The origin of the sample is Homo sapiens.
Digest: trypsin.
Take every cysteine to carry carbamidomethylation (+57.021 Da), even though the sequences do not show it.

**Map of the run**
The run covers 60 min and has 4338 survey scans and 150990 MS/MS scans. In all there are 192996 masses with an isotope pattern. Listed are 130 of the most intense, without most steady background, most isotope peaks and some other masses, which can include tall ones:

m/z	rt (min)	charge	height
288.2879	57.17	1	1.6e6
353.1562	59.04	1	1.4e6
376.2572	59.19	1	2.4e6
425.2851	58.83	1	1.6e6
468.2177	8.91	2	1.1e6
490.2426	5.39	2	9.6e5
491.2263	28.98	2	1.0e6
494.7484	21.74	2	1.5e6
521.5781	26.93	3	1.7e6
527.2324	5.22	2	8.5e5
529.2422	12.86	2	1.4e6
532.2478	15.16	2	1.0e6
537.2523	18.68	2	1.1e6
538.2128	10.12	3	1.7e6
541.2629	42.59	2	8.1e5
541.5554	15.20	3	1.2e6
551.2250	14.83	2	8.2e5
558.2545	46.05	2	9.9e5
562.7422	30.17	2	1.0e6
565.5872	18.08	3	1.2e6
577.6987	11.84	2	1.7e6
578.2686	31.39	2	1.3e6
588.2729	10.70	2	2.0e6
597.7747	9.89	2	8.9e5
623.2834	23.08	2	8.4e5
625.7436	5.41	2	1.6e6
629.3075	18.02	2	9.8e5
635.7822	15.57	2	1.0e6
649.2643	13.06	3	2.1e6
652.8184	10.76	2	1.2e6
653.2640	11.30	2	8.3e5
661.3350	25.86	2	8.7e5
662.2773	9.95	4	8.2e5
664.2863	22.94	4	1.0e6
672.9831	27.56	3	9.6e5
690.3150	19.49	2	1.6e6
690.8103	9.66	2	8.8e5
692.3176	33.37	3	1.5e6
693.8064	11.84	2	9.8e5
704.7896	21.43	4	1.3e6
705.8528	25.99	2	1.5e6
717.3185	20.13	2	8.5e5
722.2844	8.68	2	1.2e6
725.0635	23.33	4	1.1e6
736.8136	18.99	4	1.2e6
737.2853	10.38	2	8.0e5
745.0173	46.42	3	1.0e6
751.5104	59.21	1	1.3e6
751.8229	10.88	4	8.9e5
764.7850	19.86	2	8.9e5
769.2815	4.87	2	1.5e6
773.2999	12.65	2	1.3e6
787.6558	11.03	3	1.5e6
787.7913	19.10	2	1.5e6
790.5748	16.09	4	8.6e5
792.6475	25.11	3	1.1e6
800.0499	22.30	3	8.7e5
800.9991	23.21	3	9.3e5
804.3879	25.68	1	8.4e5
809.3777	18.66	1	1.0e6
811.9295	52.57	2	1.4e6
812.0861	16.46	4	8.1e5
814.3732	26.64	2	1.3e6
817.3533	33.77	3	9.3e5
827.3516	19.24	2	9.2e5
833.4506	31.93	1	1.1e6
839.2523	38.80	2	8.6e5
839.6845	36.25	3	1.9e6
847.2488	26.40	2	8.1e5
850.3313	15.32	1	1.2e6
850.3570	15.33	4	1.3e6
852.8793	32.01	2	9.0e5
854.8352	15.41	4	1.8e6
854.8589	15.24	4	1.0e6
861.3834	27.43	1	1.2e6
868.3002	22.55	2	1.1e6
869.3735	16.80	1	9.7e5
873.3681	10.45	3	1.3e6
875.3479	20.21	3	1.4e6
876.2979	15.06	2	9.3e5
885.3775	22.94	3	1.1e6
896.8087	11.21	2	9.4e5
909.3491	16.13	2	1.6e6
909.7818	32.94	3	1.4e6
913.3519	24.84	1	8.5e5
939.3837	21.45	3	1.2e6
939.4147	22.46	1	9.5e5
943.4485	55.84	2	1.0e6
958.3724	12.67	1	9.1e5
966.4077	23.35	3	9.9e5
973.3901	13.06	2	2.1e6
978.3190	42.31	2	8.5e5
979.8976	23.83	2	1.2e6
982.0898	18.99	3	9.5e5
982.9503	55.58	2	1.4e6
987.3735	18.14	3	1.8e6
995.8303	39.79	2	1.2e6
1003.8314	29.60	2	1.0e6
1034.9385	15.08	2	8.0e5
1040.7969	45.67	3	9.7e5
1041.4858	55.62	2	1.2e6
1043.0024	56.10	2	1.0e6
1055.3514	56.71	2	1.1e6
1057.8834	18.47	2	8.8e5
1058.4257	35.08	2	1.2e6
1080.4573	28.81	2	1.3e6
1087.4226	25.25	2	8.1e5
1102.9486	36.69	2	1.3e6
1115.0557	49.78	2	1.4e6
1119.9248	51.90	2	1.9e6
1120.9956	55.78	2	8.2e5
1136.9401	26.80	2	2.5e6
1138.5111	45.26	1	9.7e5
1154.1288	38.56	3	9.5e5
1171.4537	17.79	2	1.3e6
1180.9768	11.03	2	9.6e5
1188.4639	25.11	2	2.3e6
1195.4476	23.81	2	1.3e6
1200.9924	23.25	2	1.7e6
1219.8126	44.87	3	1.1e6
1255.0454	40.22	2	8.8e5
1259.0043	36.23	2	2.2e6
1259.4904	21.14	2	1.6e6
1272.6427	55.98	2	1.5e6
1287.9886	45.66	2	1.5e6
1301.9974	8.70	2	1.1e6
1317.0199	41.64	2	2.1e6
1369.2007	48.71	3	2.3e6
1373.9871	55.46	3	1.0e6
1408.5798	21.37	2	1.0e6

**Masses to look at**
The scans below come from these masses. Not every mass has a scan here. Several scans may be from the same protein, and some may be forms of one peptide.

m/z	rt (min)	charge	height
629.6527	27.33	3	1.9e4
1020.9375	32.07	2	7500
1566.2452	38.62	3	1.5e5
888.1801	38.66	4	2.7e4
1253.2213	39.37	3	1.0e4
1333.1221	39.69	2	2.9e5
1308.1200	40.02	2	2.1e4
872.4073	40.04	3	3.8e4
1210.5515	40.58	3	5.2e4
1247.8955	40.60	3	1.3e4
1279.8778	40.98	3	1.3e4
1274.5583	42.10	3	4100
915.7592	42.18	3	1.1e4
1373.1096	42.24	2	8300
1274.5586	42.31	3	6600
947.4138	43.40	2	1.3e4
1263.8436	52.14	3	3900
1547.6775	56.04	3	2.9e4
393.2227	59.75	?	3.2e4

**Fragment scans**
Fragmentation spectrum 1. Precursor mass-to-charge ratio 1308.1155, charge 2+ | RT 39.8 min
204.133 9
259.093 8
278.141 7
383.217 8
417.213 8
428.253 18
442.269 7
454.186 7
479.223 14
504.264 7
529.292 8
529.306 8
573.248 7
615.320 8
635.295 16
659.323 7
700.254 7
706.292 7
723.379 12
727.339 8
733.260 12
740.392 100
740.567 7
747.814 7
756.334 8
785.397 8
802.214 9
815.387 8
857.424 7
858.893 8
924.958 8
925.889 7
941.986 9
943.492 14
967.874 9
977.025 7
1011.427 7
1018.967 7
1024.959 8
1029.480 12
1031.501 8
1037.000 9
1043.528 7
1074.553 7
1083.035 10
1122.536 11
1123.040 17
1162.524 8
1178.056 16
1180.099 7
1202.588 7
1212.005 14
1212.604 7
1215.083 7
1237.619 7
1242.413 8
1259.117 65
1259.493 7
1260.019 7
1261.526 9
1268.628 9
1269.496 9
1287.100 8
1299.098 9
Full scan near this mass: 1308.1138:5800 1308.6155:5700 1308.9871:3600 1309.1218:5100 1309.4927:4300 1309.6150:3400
Match: WGQPPS(+79.97)PTPVPRPPDADPNTPSPK
Match confidence: 0.75
Source protein: Chromodomain-helicase-DNA-binding protein 4 (CHD4, Q14839), if the peptide is right
Ion assignments: 428.25 (y4); 529.29 (y5); 635.30 (b6-H3PO4); 723.38 (y7-NH3); 733.26 (b6); 740.39 (y7); 785.40 (y15-H2O^2); 941.99 (y18^2); 1122.54 (y21^2); 1123.04 (y21^2 M+1); 1178.06 (y22-NH3^2); 1215.08 (y23^2); 1259.12 (p-H3PO4^2); 1299.10 (p-H2O^2)

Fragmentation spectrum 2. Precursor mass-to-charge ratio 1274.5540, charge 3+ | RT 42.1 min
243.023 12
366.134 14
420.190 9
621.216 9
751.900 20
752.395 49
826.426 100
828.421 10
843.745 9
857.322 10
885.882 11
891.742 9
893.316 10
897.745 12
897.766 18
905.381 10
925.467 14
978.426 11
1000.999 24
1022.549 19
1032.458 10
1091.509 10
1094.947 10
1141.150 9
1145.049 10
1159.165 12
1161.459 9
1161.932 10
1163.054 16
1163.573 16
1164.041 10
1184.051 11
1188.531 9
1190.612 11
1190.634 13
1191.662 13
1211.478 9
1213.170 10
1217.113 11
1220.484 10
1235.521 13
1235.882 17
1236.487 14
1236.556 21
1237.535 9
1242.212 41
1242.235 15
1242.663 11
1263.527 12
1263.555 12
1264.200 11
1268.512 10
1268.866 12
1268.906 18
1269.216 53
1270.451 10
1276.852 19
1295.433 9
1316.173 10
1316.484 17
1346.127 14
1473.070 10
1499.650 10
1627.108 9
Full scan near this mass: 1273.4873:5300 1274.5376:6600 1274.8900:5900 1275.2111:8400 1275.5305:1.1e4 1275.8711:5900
Match: no reliable match

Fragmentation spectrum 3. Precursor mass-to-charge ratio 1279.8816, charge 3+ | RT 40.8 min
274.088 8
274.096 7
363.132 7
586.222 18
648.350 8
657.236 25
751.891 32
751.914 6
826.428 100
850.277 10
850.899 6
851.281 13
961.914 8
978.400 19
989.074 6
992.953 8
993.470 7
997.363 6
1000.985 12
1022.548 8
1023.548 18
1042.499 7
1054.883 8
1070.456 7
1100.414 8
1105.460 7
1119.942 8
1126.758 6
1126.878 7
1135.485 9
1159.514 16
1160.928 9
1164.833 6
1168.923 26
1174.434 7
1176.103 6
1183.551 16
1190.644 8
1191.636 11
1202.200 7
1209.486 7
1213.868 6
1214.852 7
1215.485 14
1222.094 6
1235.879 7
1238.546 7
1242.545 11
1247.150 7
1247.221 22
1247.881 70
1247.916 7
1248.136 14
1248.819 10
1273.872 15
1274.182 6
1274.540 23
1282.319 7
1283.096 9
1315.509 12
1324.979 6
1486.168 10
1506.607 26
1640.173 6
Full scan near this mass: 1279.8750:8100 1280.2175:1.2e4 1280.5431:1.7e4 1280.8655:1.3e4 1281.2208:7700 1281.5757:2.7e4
Match: M(+15.99)SQPGS(+79.97)PS(+79.97)PKTPTPST(+79.97)PGDTQPNTPAPVPPAEDGIK
Match confidence: 0.25
Alternative assignments: M(+15.99)SQPGS(+79.97)PS(+79.97)PKTPTPS(+79.97)TPGDTQPNTPAPVPPAEDGIK [0.15]; M(+15.99)SQPGS(+79.97)PS(+79.97)PKT(+79.97)PTPSTPGDTQPNTPAPVPPAEDGIK [0.10]; M(+15.99)SQPGS(+79.97)PS(+79.97)PKTPT(+79.97)PSTPGDTQPNTPAPVPPAEDGIK [0.10]
Source protein: Chromodomain-helicase-DNA-binding protein 4 (CHD4, Q14839), if the peptide is right
Ion assignments, assuming the first: 363.13 (b3); 586.22 (b6-H3PO4); 751.89 (y15^2); 826.43 (y8); 850.28 (b8-H3PO4); 1000.99 (y20^2); 1022.55 (y10); 1042.50 (y21-H3PO4^2); 1183.55 (y23^2); 1190.64 (y12); 1247.22 (p-H3PO4^3); 1273.87 (p-H2O^3); 1315.51 (b24-H2O^2); 1506.61 (b28^2)

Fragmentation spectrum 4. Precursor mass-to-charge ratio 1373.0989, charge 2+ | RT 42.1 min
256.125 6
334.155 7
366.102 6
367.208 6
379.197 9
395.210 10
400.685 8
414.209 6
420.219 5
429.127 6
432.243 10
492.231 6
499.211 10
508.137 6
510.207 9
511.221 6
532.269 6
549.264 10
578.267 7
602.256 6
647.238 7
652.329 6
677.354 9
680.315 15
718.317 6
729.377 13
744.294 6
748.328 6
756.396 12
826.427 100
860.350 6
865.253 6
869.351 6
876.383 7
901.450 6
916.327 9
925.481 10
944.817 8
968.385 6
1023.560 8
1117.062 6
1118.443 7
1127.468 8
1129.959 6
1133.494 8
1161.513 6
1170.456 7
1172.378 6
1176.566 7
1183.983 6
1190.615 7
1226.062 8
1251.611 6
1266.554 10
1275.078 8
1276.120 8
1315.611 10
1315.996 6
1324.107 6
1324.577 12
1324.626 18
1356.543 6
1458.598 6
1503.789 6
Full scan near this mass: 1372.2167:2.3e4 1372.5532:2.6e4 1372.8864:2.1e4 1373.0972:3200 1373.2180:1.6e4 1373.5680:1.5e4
Match: T(+79.97)PTPST(+79.97)PGDTQPNTPAPVPPAEDGIK
Match confidence: 0.40
Alternative assignments: T(+79.97)PTPS(+79.97)TPGDTQPNTPAPVPPAEDGIK [0.20]; T(+79.97)PT(+79.97)PSTPGDTQPNTPAPVPPAEDGIK [0.10]; T(+79.97)PTPSTPGDTQPNT(+79.97)PAPVPPAEDGIK [0.05]
Source protein: Chromodomain-helicase-DNA-binding protein 4 (CHD4, Q14839), if the peptide is right
Ion assignments, assuming the first: 379.20 (b4-H3PO4); 432.24 (y4); 499.21 (int. PGDTQ); 647.24 (b6-H3PO4); 729.38 (y7); 744.29 (b7-H3PO4); 826.43 (y8); 916.33 (b9-H3PO4); 925.48 (y9); 1324.11 (p-H3PO4^2); 1356.54 (b13-H3PO4)

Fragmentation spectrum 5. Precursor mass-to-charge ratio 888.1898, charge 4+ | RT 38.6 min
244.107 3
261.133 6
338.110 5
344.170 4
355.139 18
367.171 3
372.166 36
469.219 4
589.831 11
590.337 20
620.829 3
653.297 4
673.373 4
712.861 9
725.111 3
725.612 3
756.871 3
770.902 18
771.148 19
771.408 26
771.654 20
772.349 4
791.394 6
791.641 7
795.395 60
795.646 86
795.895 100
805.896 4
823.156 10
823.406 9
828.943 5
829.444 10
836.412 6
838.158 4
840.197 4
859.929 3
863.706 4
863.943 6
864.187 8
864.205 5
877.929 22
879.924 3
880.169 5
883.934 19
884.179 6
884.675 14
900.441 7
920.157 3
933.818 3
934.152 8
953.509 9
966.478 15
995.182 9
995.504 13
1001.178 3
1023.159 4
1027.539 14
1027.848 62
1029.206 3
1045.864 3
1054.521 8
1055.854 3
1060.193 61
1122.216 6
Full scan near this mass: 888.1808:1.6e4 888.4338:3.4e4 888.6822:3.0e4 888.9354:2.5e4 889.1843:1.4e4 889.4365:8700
Match: WGQPPSPTPVPRPPDADPNTPS(+79.97)PKPLEGRPER
Match confidence: 0.70
Alternative assignments: WGQPPSPTPVPRPPDADPNT(+79.97)PSPKPLEGRPER [0.15]
Source protein: Chromodomain-helicase-DNA-binding protein 4 (CHD4, Q14839)
Ion assignments, assuming the first: 244.11 (b2); 344.17 (a3); 355.14 (b3-NH3); 372.17 (b3); 469.22 (b4); 589.83 (y10^2); 653.30 (b6); 712.86 (y12-H2O^2); 795.40 (y29^4); 795.65 (y29^4 M+1); 795.90 (y29^4 M+2); 828.94 (y15-H3PO4^2); 829.44 (y15-H3PO4^2 M+1); 863.71 (p-H3PO4^4); 877.93 (y15^2); 883.93 (p-NH3^4); 884.18 (p-NH3^4 M+1); 900.44 (y24^3); 953.51 (y8); 966.48 (y26^3); 995.50 (y27^3); 1027.85 (y28^3); 1054.52 (b20^2); 1060.19 (y29^3)

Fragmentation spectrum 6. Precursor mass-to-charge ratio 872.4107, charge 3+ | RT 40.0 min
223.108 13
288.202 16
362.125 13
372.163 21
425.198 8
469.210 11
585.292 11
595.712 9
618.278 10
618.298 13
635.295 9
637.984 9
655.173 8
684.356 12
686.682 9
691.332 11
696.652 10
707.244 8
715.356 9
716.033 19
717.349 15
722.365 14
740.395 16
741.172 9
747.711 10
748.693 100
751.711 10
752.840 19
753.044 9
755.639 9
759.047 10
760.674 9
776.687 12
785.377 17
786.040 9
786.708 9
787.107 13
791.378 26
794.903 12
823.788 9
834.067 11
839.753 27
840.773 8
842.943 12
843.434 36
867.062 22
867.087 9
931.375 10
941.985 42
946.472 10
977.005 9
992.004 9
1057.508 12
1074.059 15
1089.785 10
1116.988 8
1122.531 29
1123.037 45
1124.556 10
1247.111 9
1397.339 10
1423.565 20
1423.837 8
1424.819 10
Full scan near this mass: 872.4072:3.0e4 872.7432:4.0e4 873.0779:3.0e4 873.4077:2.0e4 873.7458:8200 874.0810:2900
Match: WGQPPS(+79.97)PTPVPRPPDADPNTPSPK
Match confidence: 0.45
Source protein: Chromodomain-helicase-DNA-binding protein 4 (CHD4, Q14839), if the peptide is right
Ion assignments: 372.16 (b3); 469.21 (b4); 618.30 (y12^2); 635.30 (b6-H3PO4); 740.40 (y7); 748.69 (y21^3); 791.38 (y22^3); 839.75 (p-H3PO4^3); 842.94 (y16^2); 931.38 (b8); 941.99 (y18^2); 1122.53 (y21^2); 1123.04 (y21^2 M+1)

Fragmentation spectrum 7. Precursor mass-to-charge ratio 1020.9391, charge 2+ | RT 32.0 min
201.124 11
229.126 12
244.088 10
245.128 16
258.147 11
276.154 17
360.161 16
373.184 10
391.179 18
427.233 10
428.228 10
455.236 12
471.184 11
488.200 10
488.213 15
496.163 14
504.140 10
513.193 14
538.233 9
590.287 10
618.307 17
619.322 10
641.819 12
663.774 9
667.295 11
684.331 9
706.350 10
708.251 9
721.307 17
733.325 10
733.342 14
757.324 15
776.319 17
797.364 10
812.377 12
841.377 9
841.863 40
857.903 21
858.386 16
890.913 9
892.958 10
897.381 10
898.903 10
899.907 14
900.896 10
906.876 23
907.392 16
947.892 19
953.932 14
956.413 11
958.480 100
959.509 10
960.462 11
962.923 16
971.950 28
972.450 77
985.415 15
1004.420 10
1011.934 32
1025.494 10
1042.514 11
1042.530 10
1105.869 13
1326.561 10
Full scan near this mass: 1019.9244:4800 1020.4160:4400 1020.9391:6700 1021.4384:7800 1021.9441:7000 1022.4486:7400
Match: EVMLQN(+0.98)GET(+79.97)PKDLNDEK
Match confidence: 0.65
Alternative assignments: EVMLQ(+0.98)NGET(+79.97)PKDLNDEK [0.10]
Source protein: Chromodomain-helicase-DNA-binding protein 4 (CHD4, Q14839), if the peptide is right
Ion assignments, assuming the first: 201.12 (a2); 258.15 (y2-H2O); 276.15 (y2); 360.16 (b3); 391.18 (y3); 455.24 (b4-H2O); 488.20 (y4-NH3); 488.21 (int. MLQN(+0.98)); 618.31 (y5); 733.34 (y6); 776.32 (y13-NH3^2); 841.38 (y14^2); 857.90 (y15-H3PO4^2); 898.90 (b16-H3PO4^2); 906.88 (y15^2); 947.89 (b16^2); 956.41 (y16^2); 958.48 (y8); 971.95 (p-H3PO4^2); 985.42 (b9-H3PO4); 1011.93 (p-H2O^2)

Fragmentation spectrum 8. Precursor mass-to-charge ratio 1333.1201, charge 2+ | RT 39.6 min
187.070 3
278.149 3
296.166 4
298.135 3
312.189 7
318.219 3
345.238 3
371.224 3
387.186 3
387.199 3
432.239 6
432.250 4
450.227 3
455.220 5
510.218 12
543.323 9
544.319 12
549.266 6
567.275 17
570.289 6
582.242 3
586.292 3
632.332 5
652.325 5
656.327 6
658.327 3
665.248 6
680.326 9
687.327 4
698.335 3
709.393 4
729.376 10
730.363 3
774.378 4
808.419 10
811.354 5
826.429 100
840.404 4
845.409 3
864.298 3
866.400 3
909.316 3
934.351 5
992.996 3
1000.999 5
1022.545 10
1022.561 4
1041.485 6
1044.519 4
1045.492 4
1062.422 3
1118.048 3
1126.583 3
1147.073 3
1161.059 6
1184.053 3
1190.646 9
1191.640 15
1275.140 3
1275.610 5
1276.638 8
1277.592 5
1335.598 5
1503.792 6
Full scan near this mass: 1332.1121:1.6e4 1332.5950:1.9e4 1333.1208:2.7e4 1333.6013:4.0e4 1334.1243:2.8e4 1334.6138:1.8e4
Match: T(+79.97)PTPSTPGDTQPNTPAPVPPAEDGIK
Match confidence: 0.45
Alternative assignments: TPTPST(+79.97)PGDTQPNTPAPVPPAEDGIK [0.20]; TPT(+79.97)PSTPGDTQPNTPAPVPPAEDGIK [0.10]; TPTPS(+79.97)TPGDTQPNTPAPVPPAEDGIK [0.10]
Source protein: Chromodomain-helicase-DNA-binding protein 4 (CHD4, Q14839)
Ion assignments, assuming the first: 387.19 (int. TPST); 432.25 (y4); 510.22 (int. PPAED); 567.28 (b6-H3PO4); 632.33 (y6); 665.25 (b6); 729.38 (y7); 808.42 (y8-H2O); 826.43 (y8); 934.35 (b9); 1001.00 (y20^2); 1022.55 (y10); 1190.65 (y12)

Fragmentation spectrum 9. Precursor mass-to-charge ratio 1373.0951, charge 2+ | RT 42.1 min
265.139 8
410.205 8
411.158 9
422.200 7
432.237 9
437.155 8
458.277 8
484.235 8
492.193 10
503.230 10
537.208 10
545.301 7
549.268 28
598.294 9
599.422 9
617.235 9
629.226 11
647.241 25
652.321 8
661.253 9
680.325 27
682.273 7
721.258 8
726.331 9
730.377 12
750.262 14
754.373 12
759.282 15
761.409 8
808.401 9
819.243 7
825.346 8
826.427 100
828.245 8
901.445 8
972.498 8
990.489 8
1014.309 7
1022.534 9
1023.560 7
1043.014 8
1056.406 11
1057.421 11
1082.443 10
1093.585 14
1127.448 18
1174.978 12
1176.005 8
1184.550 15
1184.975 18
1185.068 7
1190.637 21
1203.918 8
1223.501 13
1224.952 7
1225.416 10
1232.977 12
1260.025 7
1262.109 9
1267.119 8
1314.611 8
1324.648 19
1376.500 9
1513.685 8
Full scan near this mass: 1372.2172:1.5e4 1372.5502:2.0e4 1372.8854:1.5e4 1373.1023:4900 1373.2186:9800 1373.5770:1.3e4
Match: T(+79.97)PTPST(+79.97)PGDTQPNTPAPVPPAEDGIK
Match confidence: 0.35
Alternative assignments: T(+79.97)PT(+79.97)PSTPGDTQPNTPAPVPPAEDGIK [0.25]; T(+79.97)PTPS(+79.97)TPGDTQPNTPAPVPPAEDGIK [0.15]
Source protein: Chromodomain-helicase-DNA-binding protein 4 (CHD4, Q14839), if the peptide is right
Ion assignments, assuming the first: 432.24 (y4); 647.24 (b6-H3PO4); 661.25 (int. PTPST(+79.97)P); 808.40 (y8-H2O); 826.43 (y8); 1014.31 (b9); 1022.53 (y10); 1093.59 (y11); 1185.07 (y24-H3PO4^2); 1190.64 (y12); 1225.42 (b11-H2O)

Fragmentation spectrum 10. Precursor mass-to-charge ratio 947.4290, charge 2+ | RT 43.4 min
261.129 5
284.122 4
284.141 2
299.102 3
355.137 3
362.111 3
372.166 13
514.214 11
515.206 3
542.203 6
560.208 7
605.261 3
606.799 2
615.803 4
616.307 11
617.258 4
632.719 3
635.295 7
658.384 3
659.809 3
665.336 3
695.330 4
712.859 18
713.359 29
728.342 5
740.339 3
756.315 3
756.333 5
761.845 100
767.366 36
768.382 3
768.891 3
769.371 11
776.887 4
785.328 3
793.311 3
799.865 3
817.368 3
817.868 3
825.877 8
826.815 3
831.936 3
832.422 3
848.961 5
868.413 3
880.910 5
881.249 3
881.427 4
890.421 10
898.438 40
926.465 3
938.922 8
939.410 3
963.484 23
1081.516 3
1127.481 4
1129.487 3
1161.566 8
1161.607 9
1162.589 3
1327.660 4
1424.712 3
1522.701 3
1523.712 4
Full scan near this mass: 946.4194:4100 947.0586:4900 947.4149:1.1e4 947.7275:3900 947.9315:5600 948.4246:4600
Match: WGQPPS(+79.97)PTPVPRPPDAD
Match confidence: 0.65
Alternative assignments: WGQPPSPT(+79.97)PVPRPPDAD [0.30]
Source protein: Chromodomain-helicase-DNA-binding protein 4 (CHD4, Q14839)
Ion assignments, assuming the first: 284.12 (int. PDA); 355.14 (b3-NH3); 362.11 (int. PPS(+79.97)); 372.17 (b3); 514.21 (y5); 560.21 (int. PPS(+79.97)PT); 615.80 (y12-H3PO4^2); 635.30 (b6-H3PO4); 712.86 (y14-H3PO4^2); 713.36 (y14-H3PO4^2 M+1); 761.85 (y14^2); 767.37 (y7); 776.89 (y15-H3PO4^2); 817.37 (y15-NH3^2); 817.87 (y15-NH3^2 M+1); 825.88 (y15^2); 880.91 (b16^2); 898.44 (p-H3PO4^2); 938.92 (p-NH3^2); 963.48 (y9); 1127.48 (b10); 1327.66 (y13-H3PO4); 1424.71 (y14-H3PO4); 1522.70 (y14); 1523.71 (y14 M+1)

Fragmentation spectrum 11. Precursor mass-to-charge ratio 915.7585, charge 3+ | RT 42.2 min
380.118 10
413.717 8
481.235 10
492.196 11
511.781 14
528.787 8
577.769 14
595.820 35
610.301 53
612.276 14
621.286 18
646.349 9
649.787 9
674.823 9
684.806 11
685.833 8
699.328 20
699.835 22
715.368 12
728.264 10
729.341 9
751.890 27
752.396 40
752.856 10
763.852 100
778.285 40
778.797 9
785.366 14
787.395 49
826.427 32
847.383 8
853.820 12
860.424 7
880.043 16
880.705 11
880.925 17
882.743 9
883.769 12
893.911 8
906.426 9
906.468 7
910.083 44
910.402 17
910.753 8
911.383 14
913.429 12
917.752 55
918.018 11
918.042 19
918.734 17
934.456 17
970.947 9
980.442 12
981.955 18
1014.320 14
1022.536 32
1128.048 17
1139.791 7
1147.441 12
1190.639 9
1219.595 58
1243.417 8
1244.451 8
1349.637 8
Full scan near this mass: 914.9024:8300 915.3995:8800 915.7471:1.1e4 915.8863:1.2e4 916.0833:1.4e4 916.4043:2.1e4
Match: T(+79.97)PTPST(+79.97)PGDTQPNTPAPVPPAEDGIK
Match confidence: 0.30
Alternative assignments: T(+79.97)PTPS(+79.97)TPGDTQPNTPAPVPPAEDGIK [0.25]; TPT(+79.97)PST(+79.97)PGDTQPNTPAPVPPAEDGIK [0.15]; TPT(+79.97)PS(+79.97)TPGDTQPNTPAPVPPAEDGIK [0.05]
Source protein: Chromodomain-helicase-DNA-binding protein 4 (CHD4, Q14839), if the peptide is right
Ion assignments, assuming the first: 380.12 (b3); 413.72 (y8^2); 511.78 (y10^2); 595.82 (y12^2); 646.35 (y13^2); 751.89 (y15^2); 752.40 (y15^2 M+1); 826.43 (y8); 1014.32 (b9); 1022.54 (y10); 1190.64 (y12); 1243.42 (b11)

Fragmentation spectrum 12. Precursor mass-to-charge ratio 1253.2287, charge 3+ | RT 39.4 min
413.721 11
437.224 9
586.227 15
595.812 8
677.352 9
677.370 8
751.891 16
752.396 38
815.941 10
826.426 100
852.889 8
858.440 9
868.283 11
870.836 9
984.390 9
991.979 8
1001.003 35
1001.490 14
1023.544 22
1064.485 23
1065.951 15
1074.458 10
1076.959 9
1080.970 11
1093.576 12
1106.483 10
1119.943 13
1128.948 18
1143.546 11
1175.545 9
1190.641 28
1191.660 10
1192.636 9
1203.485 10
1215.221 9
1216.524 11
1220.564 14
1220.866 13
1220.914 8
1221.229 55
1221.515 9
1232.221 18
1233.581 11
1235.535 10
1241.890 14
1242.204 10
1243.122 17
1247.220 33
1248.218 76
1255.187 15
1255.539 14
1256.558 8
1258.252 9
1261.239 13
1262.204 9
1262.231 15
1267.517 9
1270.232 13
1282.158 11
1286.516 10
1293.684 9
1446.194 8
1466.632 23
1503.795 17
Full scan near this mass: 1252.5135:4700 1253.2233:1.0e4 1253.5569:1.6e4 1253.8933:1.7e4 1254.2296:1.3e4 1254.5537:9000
Match: M(+15.99)SQPGS(+79.97)PSPKT(+79.97)PTPSTPGDTQPNTPAPVPPAEDGIK
Match confidence: 0.15
Alternative assignments: M(+15.99)SQPGS(+79.97)PSPKTPT(+79.97)PSTPGDTQPNTPAPVPPAEDGIK [0.15]; M(+15.99)SQPGS(+79.97)PS(+79.97)PKTPTPSTPGDTQPNTPAPVPPAEDGIK [0.10]; M(+15.99)SQPGS(+79.97)PSPKTPTPST(+79.97)PGDTQPNTPAPVPPAEDGIK [0.05]
Source protein: Chromodomain-helicase-DNA-binding protein 4 (CHD4, Q14839), if the peptide is right
Ion assignments, assuming the first: 413.72 (y8^2); 586.23 (b6-H3PO4); 751.89 (y15^2); 815.94 (y16^2); 826.43 (y8); 868.28 (b8); 870.84 (b16-NH3^2); 991.98 (y20-H2O^2); 1001.00 (y20^2); 1093.58 (y11); 1119.94 (b21-NH3^2); 1143.55 (y23^2); 1190.64 (y12); 1220.56 (p-H3PO4^3); 1235.54 (b24-H3PO4^2); 1247.22 (p-H2O^3); 1466.63 (b28^2)

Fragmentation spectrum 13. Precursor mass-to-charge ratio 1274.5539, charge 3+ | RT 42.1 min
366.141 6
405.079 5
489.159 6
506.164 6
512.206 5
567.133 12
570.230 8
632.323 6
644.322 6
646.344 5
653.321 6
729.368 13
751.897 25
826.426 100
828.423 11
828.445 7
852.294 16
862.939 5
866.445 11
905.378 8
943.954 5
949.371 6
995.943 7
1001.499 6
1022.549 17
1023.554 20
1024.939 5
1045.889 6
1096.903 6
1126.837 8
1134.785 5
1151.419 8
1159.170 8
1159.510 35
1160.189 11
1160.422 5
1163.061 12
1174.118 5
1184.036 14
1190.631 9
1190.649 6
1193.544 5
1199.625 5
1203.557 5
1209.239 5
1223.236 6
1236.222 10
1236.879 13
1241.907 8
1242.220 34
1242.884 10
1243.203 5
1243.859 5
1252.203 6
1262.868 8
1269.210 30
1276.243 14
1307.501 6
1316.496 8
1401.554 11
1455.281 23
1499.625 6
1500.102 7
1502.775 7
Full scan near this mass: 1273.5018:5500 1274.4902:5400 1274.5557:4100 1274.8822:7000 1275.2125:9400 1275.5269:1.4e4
Match: MSQPGS(+79.97)PS(+79.97)PKTPTPST(+79.97)PGDTQPNTPAPVPPAEDGIK
Match confidence: 0.10
Alternative assignments: MSQPGS(+79.97)PS(+79.97)PKTPT(+79.97)PSTPGDTQPNTPAPVPPAEDGIK [0.05]; MSQPGS(+79.97)PSPKT(+79.97)PTPST(+79.97)PGDTQPNTPAPVPPAEDGIK [0.05]; MSQPGS(+79.97)PSPKTPT(+79.97)PST(+79.97)PGDTQPNTPAPVPPAEDGIK [0.05]
Source protein: Chromodomain-helicase-DNA-binding protein 4 (CHD4, Q14839), if the peptide is right
Ion assignments, assuming the first: 570.23 (b6-H3PO4); 632.32 (y6); 646.34 (y13^2); 729.37 (y7); 751.90 (y15^2); 826.43 (y8); 866.45 (y17^2); 943.95 (y19-NH3^2); 1022.55 (y10); 1023.55 (y10 M+1); 1045.89 (b19^2); 1151.42 (b21-H2O^2); 1159.17 (y33^3); 1160.42 (b21^2); 1190.65 (y12); 1241.91 (p-H3PO4^3); 1307.50 (b24-H2O^2); 1316.50 (b24^2); 1502.78 (y15)

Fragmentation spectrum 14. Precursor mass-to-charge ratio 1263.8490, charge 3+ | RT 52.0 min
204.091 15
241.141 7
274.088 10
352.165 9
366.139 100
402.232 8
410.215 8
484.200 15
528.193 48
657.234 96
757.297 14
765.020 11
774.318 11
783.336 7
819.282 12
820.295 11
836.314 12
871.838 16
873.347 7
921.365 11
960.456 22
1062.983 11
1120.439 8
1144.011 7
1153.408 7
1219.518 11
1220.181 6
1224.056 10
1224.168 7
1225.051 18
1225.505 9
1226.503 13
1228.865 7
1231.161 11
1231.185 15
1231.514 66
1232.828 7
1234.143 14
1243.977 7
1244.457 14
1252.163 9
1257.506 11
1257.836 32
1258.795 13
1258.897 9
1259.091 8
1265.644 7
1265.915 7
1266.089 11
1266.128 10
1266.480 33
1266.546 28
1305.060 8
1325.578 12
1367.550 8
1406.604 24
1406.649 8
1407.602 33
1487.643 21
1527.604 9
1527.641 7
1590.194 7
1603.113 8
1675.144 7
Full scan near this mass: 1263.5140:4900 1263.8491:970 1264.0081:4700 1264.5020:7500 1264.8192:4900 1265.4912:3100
Match: QLGDSSGEGPEFVEEEEEVALRSDS(+79.97)EGS(+79.97)DYTPGK
Match confidence: 0.20
Alternative assignments: QLGDSSGEGPEFVEEEEEVALRS(+79.97)DS(+79.97)EGSDYTPGK [0.10]; QLGDSSGEGPEFVEEEEEVALRS(+79.97)DSEGS(+79.97)DYTPGK [0.10]; QLGDSSGEGPEFVEEEEEVALRSDSEGS(+79.97)DY(+79.97)TPGK [0.05]
Source protein: Chromodomain-helicase-DNA-binding protein 4 (CHD4, Q14839), if the peptide is right
Ion assignments, assuming the first: 402.23 (y4); 484.20 (b5-NH3); 757.30 (b8-NH3); 774.32 (b8); 836.31 (y14^2); 871.84 (y15^2); 921.37 (y16^2); 1231.19 (p-H3PO4^3); 1243.98 (y21^2); 1257.84 (p-H2O^3)

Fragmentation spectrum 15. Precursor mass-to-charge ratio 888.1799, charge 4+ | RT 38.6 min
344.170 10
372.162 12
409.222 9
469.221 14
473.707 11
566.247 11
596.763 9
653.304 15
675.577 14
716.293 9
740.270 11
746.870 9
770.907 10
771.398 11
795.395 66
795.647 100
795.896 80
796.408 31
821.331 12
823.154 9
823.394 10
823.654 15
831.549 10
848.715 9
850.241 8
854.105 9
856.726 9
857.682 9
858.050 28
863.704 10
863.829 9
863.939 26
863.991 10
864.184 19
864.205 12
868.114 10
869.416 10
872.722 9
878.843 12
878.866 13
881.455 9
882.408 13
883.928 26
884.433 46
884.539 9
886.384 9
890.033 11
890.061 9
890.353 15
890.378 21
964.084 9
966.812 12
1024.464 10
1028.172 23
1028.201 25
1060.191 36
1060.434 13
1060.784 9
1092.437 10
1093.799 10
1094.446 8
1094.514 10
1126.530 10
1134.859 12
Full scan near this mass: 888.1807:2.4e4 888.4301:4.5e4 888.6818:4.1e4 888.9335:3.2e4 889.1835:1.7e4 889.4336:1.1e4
Match: WGQPPSPT(+79.97)PVPRPPDADPNTPSPKPLEGRPER
Match confidence: 0.30
Alternative assignments: WGQPPS(+79.97)PTPVPRPPDADPNTPSPKPLEGRPER [0.15]; WGQPPSPTPVPRPPDADPNTPS(+79.97)PKPLEGRPER [0.10]
Source protein: Chromodomain-helicase-DNA-binding protein 4 (CHD4, Q14839), if the peptide is right
Ion assignments, assuming the first: 344.17 (a3); 372.16 (b3); 469.22 (b4); 653.30 (b6); 795.40 (y29^4); 795.65 (y29^4 M+1); 795.90 (y29^4 M+2); 796.41 (b15-H3PO4^2); 863.70 (p-H3PO4^4); 883.93 (p-NH3^4); 1060.19 (y29^3); 1094.51 (b20^2)

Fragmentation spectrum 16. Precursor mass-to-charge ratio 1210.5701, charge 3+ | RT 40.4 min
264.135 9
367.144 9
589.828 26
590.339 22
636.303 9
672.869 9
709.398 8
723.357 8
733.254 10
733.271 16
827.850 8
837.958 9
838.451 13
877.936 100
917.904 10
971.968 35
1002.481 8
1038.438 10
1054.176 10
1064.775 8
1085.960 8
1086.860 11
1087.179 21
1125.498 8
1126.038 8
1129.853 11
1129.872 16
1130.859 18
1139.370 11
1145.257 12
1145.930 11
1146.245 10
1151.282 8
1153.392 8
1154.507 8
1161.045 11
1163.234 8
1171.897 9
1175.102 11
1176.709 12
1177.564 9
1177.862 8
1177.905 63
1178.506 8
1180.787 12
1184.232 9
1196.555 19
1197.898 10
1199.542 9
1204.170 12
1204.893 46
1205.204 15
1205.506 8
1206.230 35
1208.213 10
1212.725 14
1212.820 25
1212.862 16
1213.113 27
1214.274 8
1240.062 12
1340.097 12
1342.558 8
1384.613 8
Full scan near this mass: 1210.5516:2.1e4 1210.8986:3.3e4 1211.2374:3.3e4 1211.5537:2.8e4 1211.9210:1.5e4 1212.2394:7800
Match: WGQPPS(+79.97)PTPVPRPPDADPNTPS(+79.97)PKPLEGRPER
Match confidence: 0.50
Alternative assignments: WGQPPSPT(+79.97)PVPRPPDADPNTPS(+79.97)PKPLEGRPER [0.05]
Source protein: Chromodomain-helicase-DNA-binding protein 4 (CHD4, Q14839), if the peptide is right
Ion assignments, assuming the first: 589.83 (y10^2); 672.87 (y12-H3PO4^2); 733.27 (b6); 838.45 (y7-H2O); 877.94 (y15^2); 1177.91 (p-H3PO4^3); 1204.89 (p-NH3^3)

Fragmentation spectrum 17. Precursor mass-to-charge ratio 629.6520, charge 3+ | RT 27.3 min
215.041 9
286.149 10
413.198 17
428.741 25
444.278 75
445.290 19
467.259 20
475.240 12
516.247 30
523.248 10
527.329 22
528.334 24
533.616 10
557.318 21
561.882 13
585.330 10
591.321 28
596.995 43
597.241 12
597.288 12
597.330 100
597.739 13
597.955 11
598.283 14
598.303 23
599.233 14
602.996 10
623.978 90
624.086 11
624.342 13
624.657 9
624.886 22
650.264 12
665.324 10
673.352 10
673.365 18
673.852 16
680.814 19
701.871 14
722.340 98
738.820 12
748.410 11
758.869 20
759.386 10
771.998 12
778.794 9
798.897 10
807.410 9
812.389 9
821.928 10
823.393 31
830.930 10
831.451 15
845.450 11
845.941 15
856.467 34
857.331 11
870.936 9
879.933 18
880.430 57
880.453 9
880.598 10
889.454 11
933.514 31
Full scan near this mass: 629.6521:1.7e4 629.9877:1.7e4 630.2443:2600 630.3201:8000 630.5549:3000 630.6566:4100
Match: KLERPPET(+79.97)PTVDPTVK
Match confidence: 0.90
Source protein: Chromodomain-helicase-DNA-binding protein 4 (CHD4, Q14839)
Ion assignments: 286.15 (int. ER); 413.20 (int. PTVD); 428.74 (y8^2); 444.28 (y4); 467.26 (b8-H3PO4^2); 516.25 (b8^2); 527.33 (b4); 597.00 (p-H3PO4^3); 623.98 (p-NH3^3); 673.37 (b12-H3PO4^2); 680.81 (y12^2); 722.34 (b12^2); 758.87 (y13^2); 812.39 (b14-H2O^2); 821.93 (b15-H3PO4^2); 823.39 (y14^2); 856.47 (y8); 870.94 (b15^2); 879.93 (y15^2); 933.51 (b8-H3PO4)

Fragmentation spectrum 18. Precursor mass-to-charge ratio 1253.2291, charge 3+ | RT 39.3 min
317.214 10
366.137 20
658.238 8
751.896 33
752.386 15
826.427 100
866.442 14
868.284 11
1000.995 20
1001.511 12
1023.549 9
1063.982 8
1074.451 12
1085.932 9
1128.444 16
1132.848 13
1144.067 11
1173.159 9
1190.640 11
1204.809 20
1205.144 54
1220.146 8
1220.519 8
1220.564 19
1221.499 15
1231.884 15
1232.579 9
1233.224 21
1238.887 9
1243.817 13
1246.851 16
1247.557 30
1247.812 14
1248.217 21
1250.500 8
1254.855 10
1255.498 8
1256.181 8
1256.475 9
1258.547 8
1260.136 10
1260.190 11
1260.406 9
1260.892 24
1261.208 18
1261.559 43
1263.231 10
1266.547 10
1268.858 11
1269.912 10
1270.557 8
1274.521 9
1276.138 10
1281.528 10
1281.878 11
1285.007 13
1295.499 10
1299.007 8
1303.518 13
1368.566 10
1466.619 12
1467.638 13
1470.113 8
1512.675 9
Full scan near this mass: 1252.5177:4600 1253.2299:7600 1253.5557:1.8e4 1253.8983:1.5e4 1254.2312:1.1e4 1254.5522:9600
Match: unidentified

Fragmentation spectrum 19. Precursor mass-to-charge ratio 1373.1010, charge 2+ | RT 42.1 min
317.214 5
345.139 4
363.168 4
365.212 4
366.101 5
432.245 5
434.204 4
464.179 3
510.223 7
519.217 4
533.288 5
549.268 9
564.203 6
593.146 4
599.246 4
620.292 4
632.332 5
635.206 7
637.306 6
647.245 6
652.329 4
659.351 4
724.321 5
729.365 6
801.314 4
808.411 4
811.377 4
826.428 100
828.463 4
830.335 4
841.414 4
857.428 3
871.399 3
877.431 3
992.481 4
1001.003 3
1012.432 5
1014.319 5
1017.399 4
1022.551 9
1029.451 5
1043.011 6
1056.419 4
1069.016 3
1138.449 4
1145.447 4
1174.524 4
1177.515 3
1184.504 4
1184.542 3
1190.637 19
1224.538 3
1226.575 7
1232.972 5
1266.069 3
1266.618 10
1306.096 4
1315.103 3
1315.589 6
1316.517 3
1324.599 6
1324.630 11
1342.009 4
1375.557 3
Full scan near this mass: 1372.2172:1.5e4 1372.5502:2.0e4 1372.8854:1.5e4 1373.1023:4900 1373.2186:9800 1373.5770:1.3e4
Match: T(+79.97)PTPST(+79.97)PGDTQPNTPAPVPPAEDGIK
Match confidence: 0.60
Alternative assignments: TPT(+79.97)PST(+79.97)PGDTQPNTPAPVPPAEDGIK [0.15]; T(+79.97)PT(+79.97)PSTPGDTQPNTPAPVPPAEDGIK [0.05]; T(+79.97)PTPS(+79.97)TPGDTQPNTPAPVPPAEDGIK [0.05]
Source protein: Chromodomain-helicase-DNA-binding protein 4 (CHD4, Q14839)
Ion assignments, assuming the first: 317.21 (y3); 345.14 (int. DTQ); 432.25 (y4); 564.20 (b5); 632.33 (y6); 635.21 (int. PST(+79.97)PGD); 647.25 (b6-H3PO4); 729.37 (y7); 801.31 (b8-H3PO4); 808.41 (y8-H2O); 826.43 (y8); 857.43 (y17-H2O^2); 992.48 (y20-NH3^2); 1001.00 (y20^2); 1014.32 (b9); 1017.40 (b10-H3PO4); 1022.55 (y10); 1145.45 (b11-H3PO4); 1174.52 (y23-H2O^2); 1190.64 (y12)

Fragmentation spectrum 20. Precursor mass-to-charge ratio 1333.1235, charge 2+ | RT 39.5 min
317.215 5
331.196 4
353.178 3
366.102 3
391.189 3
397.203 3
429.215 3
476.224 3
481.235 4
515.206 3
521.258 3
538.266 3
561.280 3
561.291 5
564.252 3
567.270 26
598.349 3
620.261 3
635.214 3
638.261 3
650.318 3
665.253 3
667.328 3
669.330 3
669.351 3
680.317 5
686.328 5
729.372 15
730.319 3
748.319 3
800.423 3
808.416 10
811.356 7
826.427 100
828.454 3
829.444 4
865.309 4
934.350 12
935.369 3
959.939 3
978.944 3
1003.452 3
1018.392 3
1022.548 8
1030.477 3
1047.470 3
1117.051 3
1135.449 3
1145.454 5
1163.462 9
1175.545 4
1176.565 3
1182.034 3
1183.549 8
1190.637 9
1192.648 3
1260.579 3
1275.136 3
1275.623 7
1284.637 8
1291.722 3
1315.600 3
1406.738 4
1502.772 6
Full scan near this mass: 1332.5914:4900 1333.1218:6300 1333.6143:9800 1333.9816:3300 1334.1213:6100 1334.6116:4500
Match: TPTPST(+79.97)PGDTQPNTPAPVPPAEDGIK
Match confidence: 0.55
Alternative assignments: TPTPS(+79.97)TPGDTQPNTPAPVPPAEDGIK [0.25]
Source protein: Chromodomain-helicase-DNA-binding protein 4 (CHD4, Q14839)
Ion assignments, assuming the first: 317.22 (y3); 366.10 (int. PST(+79.97)); 397.20 (b4); 481.24 (int. PNTPA); 561.29 (y5); 567.27 (b6-H3PO4); 665.25 (b6); 729.37 (y7); 808.42 (y8-H2O); 826.43 (y8); 934.35 (b9); 1022.55 (y10); 1145.45 (b11-H2O); 1163.46 (b11); 1183.55 (y23^2); 1190.64 (y12); 1502.77 (y15)

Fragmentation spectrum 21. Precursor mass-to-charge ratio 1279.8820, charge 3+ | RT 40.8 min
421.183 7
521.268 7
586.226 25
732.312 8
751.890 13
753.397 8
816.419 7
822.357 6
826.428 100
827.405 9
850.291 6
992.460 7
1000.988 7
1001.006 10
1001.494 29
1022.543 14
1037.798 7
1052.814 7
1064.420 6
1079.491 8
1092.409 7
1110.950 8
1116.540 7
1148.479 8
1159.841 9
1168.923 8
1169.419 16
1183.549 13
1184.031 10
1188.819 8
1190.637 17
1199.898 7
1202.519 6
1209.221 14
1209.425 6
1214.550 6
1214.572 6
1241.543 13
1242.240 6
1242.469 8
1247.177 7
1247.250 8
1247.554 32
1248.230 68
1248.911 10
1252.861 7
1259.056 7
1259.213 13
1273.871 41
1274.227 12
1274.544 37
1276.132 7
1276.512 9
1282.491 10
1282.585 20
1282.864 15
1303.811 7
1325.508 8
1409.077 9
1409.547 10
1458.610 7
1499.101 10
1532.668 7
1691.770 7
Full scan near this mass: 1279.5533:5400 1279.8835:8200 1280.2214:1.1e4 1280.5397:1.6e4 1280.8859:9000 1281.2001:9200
Match: M(+15.99)SQPGS(+79.97)PS(+79.97)PKTPTPST(+79.97)PGDTQPNTPAPVPPAEDGIK
Match confidence: 0.20
Alternative assignments: M(+15.99)SQPGS(+79.97)PS(+79.97)PKTPTPS(+79.97)TPGDTQPNTPAPVPPAEDGIK [0.10]; M(+15.99)S(+79.97)QPGSPS(+79.97)PKTPTPST(+79.97)PGDTQPNTPAPVPPAEDGIK [0.05]; M(+15.99)SQPGS(+79.97)PSPKT(+79.97)PTPST(+79.97)PGDTQPNTPAPVPPAEDGIK [0.05]
Source protein: Chromodomain-helicase-DNA-binding protein 4 (CHD4, Q14839), if the peptide is right
Ion assignments, assuming the first: 586.23 (b6-H3PO4); 751.89 (y15^2); 826.43 (y8); 850.29 (b8-H3PO4); 1001.01 (y20^2); 1022.54 (y10); 1183.55 (y23^2); 1190.64 (y12); 1273.87 (p-H2O^3); 1274.23 (p-NH3^3); 1282.59 (y25^2)

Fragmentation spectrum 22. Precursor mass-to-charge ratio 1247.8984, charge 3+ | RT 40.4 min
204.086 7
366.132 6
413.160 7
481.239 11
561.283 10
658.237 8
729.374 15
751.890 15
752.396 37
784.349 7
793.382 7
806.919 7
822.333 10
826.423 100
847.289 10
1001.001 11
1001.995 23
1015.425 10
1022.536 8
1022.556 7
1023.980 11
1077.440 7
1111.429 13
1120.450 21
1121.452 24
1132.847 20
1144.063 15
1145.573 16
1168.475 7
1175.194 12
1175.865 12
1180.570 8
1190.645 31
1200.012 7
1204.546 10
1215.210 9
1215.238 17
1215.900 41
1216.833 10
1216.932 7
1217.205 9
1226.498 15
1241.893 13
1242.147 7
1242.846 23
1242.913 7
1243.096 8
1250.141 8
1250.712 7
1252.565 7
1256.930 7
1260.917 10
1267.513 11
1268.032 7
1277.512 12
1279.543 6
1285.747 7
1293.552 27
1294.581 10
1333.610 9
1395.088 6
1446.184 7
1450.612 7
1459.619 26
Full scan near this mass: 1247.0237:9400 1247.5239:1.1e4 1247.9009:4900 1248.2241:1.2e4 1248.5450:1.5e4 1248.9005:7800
Match: no peptide assigned

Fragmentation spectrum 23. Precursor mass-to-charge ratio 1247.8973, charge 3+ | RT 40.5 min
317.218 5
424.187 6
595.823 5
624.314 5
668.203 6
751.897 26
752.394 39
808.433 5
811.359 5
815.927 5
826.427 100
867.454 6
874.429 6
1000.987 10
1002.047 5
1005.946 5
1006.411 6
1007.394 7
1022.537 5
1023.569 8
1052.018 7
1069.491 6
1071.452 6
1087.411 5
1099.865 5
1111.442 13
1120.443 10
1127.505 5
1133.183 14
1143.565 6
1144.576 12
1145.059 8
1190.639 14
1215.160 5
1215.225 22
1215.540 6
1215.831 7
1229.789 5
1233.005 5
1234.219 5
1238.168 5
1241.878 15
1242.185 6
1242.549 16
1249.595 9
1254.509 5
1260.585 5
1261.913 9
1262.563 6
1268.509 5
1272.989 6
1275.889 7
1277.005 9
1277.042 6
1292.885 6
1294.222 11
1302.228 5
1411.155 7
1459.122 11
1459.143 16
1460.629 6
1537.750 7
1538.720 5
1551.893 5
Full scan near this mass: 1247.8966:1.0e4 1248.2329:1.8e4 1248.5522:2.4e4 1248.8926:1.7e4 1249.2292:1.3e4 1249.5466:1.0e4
Match: MSQPGS(+79.97)PS(+79.97)PKTPTPSTPGDTQPNTPAPVPPAEDGIK
Match confidence: 0.20
Alternative assignments: MSQPGS(+79.97)PSPKT(+79.97)PTPSTPGDTQPNTPAPVPPAEDGIK [0.15]; MSQPGS(+79.97)PSPKTPT(+79.97)PSTPGDTQPNTPAPVPPAEDGIK [0.10]; MS(+79.97)QPGSPS(+79.97)PKTPTPSTPGDTQPNTPAPVPPAEDGIK [0.10]
Source protein: Chromodomain-helicase-DNA-binding protein 4 (CHD4, Q14839), if the peptide is right
Ion assignments, assuming the first: 317.22 (y3); 595.82 (y12^2); 668.20 (b6); 751.90 (y15^2); 752.39 (y15^2 M+1); 808.43 (y8-H2O); 815.93 (y16^2); 826.43 (y8); 1000.99 (y20^2); 1022.54 (y10); 1071.45 (b21-H3PO4^2); 1111.44 (b21-H2O^2); 1120.44 (b21^2); 1143.57 (y23^2); 1190.64 (y12); 1215.23 (p-H3PO4^3); 1241.88 (p-H2O^3); 1537.75 (y30^2)

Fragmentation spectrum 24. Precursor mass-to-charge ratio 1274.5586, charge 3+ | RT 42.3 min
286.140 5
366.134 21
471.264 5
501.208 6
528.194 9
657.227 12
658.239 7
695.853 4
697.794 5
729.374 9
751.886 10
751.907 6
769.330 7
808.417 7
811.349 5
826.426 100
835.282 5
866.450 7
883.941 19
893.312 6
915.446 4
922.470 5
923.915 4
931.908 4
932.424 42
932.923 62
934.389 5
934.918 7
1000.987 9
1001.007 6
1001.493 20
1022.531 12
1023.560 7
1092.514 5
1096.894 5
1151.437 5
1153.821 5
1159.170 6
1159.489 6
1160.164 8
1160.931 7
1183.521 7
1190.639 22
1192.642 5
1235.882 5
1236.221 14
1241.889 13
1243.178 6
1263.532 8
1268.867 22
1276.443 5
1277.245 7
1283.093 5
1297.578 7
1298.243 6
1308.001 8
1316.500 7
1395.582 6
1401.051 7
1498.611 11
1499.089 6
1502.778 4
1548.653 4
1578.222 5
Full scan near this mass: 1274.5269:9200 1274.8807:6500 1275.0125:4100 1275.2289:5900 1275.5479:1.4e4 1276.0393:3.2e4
Match: no reliable match

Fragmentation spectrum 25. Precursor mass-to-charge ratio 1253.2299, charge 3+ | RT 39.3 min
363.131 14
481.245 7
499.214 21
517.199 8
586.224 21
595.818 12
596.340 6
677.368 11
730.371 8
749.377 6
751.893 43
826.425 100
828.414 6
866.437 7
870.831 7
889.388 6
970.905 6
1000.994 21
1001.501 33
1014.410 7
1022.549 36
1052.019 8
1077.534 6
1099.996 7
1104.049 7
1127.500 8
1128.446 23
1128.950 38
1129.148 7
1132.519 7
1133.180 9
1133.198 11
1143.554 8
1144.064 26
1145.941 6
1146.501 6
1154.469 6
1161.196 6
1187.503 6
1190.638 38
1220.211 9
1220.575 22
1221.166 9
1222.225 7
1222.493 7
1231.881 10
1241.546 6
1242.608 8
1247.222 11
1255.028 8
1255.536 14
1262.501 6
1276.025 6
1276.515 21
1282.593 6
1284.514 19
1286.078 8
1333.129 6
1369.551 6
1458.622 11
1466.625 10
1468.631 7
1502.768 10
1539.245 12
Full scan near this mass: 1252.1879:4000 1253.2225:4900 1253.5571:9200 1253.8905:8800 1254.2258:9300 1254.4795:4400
Match: M(+15.99)SQPGS(+79.97)PS(+79.97)PKTPTPSTPGDTQPNTPAPVPPAEDGIK
Match confidence: 0.25
Alternative assignments: M(+15.99)SQPGS(+79.97)PSPKT(+79.97)PTPSTPGDTQPNTPAPVPPAEDGIK [0.20]; M(+15.99)SQPGS(+79.97)PSPKTPT(+79.97)PSTPGDTQPNTPAPVPPAEDGIK [0.15]; M(+15.99)SQPGSPS(+79.97)PKT(+79.97)PTPSTPGDTQPNTPAPVPPAEDGIK [0.10]
Source protein: Chromodomain-helicase-DNA-binding protein 4 (CHD4, Q14839), if the peptide is right
Ion assignments, assuming the first: 363.13 (b3); 499.21 (int. PGDTQ); 517.20 (b5); 586.22 (b6-H3PO4); 595.82 (y12^2); 751.89 (y15^2); 826.43 (y8); 866.44 (y17^2); 870.83 (b16-NH3^2); 1000.99 (y20^2); 1001.50 (y20^2 M+1); 1022.55 (y10); 1128.45 (b21^2); 1128.95 (b21^2 M+1); 1132.52 (y33^3); 1143.55 (y23^2); 1190.64 (y12); 1220.58 (p-H3PO4^3); 1231.88 (p-CH4SO^3); 1242.61 (y25^2); 1247.22 (p-H2O^3); 1276.03 (b24-NH3^2); 1284.51 (b24^2); 1466.63 (b28^2); 1502.77 (y15)

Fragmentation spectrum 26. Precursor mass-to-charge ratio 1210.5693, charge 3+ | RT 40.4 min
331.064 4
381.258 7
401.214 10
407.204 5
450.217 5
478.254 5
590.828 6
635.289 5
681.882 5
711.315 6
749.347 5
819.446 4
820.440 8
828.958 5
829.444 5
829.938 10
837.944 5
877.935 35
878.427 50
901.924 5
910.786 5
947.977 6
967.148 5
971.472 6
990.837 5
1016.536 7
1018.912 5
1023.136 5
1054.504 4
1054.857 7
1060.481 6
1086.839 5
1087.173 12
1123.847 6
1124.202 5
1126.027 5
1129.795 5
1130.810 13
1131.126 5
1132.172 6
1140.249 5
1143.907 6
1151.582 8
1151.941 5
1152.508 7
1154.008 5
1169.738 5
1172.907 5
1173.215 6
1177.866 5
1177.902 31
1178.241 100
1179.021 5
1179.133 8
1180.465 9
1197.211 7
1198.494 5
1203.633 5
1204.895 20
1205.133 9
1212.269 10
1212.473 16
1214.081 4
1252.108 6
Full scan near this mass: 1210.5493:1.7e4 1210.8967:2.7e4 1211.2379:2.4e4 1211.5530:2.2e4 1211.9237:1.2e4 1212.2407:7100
Match: WGQPPS(+79.97)PTPVPRPPDADPNT(+79.97)PSPKPLEGRPER
Match confidence: 0.25
Alternative assignments: WGQPPS(+79.97)PTPVPRPPDADPNTPS(+79.97)PKPLEGRPER [0.20]; WGQPPSPT(+79.97)PVPRPPDADPNT(+79.97)PSPKPLEGRPER [0.05]; WGQPPSPT(+79.97)PVPRPPDADPNTPS(+79.97)PKPLEGRPER [0.05]
Source protein: Chromodomain-helicase-DNA-binding protein 4 (CHD4, Q14839), if the peptide is right
Ion assignments, assuming the first: 401.21 (y3); 635.29 (b6-H3PO4); 681.88 (y12^2); 828.96 (y15-H3PO4^2); 877.94 (y15^2); 1177.90 (p-H3PO4^3); 1178.24 (p-H3PO4^3 M+1); 1204.90 (p-NH3^3); 1252.11 (y22^2)

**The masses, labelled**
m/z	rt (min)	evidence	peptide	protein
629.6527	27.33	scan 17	KLERPPET(+79.97)PTVDPTVK	CHD4
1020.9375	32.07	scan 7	EVMLQN(+0.98)GET(+79.97)PKDLNDEK (uncertain)	CHD4, if the peptide is right
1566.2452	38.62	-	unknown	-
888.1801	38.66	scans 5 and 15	WGQPPSPTPVPRPPDADPNTPS(+79.97)PKPLEGRPER (site uncertain)	CHD4
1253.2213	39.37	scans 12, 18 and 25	M(+15.99)SQPGS(+79.97)PS(+79.97)PKTPTPSTPGDTQPNTPAPVPPAEDGIK (only a guess)	CHD4, if the peptide is right
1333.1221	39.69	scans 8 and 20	TPTPST(+79.97)PGDTQPNTPAPVPPAEDGIK (site uncertain)	CHD4
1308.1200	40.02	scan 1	WGQPPS(+79.97)PTPVPRPPDADPNTPSPK (uncertain)	CHD4, if the peptide is right
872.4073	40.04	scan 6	WGQPPS(+79.97)PTPVPRPPDADPNTPSPK (only a guess)	CHD4, if the peptide is right
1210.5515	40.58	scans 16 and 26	WGQPPS(+79.97)PTPVPRPPDADPNTPS(+79.97)PKPLEGRPER (only a guess)	CHD4, if the peptide is right
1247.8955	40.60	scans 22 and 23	MSQPGS(+79.97)PS(+79.97)PKTPTPSTPGDTQPNTPAPVPPAEDGIK (only a guess)	CHD4, if the peptide is right
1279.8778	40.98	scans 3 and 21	M(+15.99)SQPGS(+79.97)PS(+79.97)PKTPTPST(+79.97)PGDTQPNTPAPVPPAEDGIK (only a guess)	CHD4, if the peptide is right
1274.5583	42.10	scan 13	MSQPGS(+79.97)PS(+79.97)PKTPTPST(+79.97)PGDTQPNTPAPVPPAEDGIK (only a guess)	CHD4, if the peptide is right
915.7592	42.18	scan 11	T(+79.97)PTPST(+79.97)PGDTQPNTPAPVPPAEDGIK (only a guess)	CHD4, if the peptide is right
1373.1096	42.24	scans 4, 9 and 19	T(+79.97)PTPST(+79.97)PGDTQPNTPAPVPPAEDGIK (site uncertain)	CHD4
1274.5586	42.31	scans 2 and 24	unknown	-
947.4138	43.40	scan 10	WGQPPS(+79.97)PTPVPRPPDAD (site uncertain)	CHD4
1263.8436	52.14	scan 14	QLGDSSGEGPEFVEEEEEVALRSDS(+79.97)EGS(+79.97)DYTPGK (only a guess)	CHD4, if the peptide is right
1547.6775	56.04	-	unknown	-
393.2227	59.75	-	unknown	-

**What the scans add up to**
- Scans 5, 8, 10, 17, 19 and 20: 4 peptides of Chromodomain-helicase-DNA-binding protein 4 (CHD4, Q14839). These scans cover residues 510-541, 696-711 and 1540-1565 of its 1912 residues. Scans 1, 3, 4, 6, 7, 9, 11, 12, 13, 14, 15, 16, 21, 23, 25 and 26 may belong here too.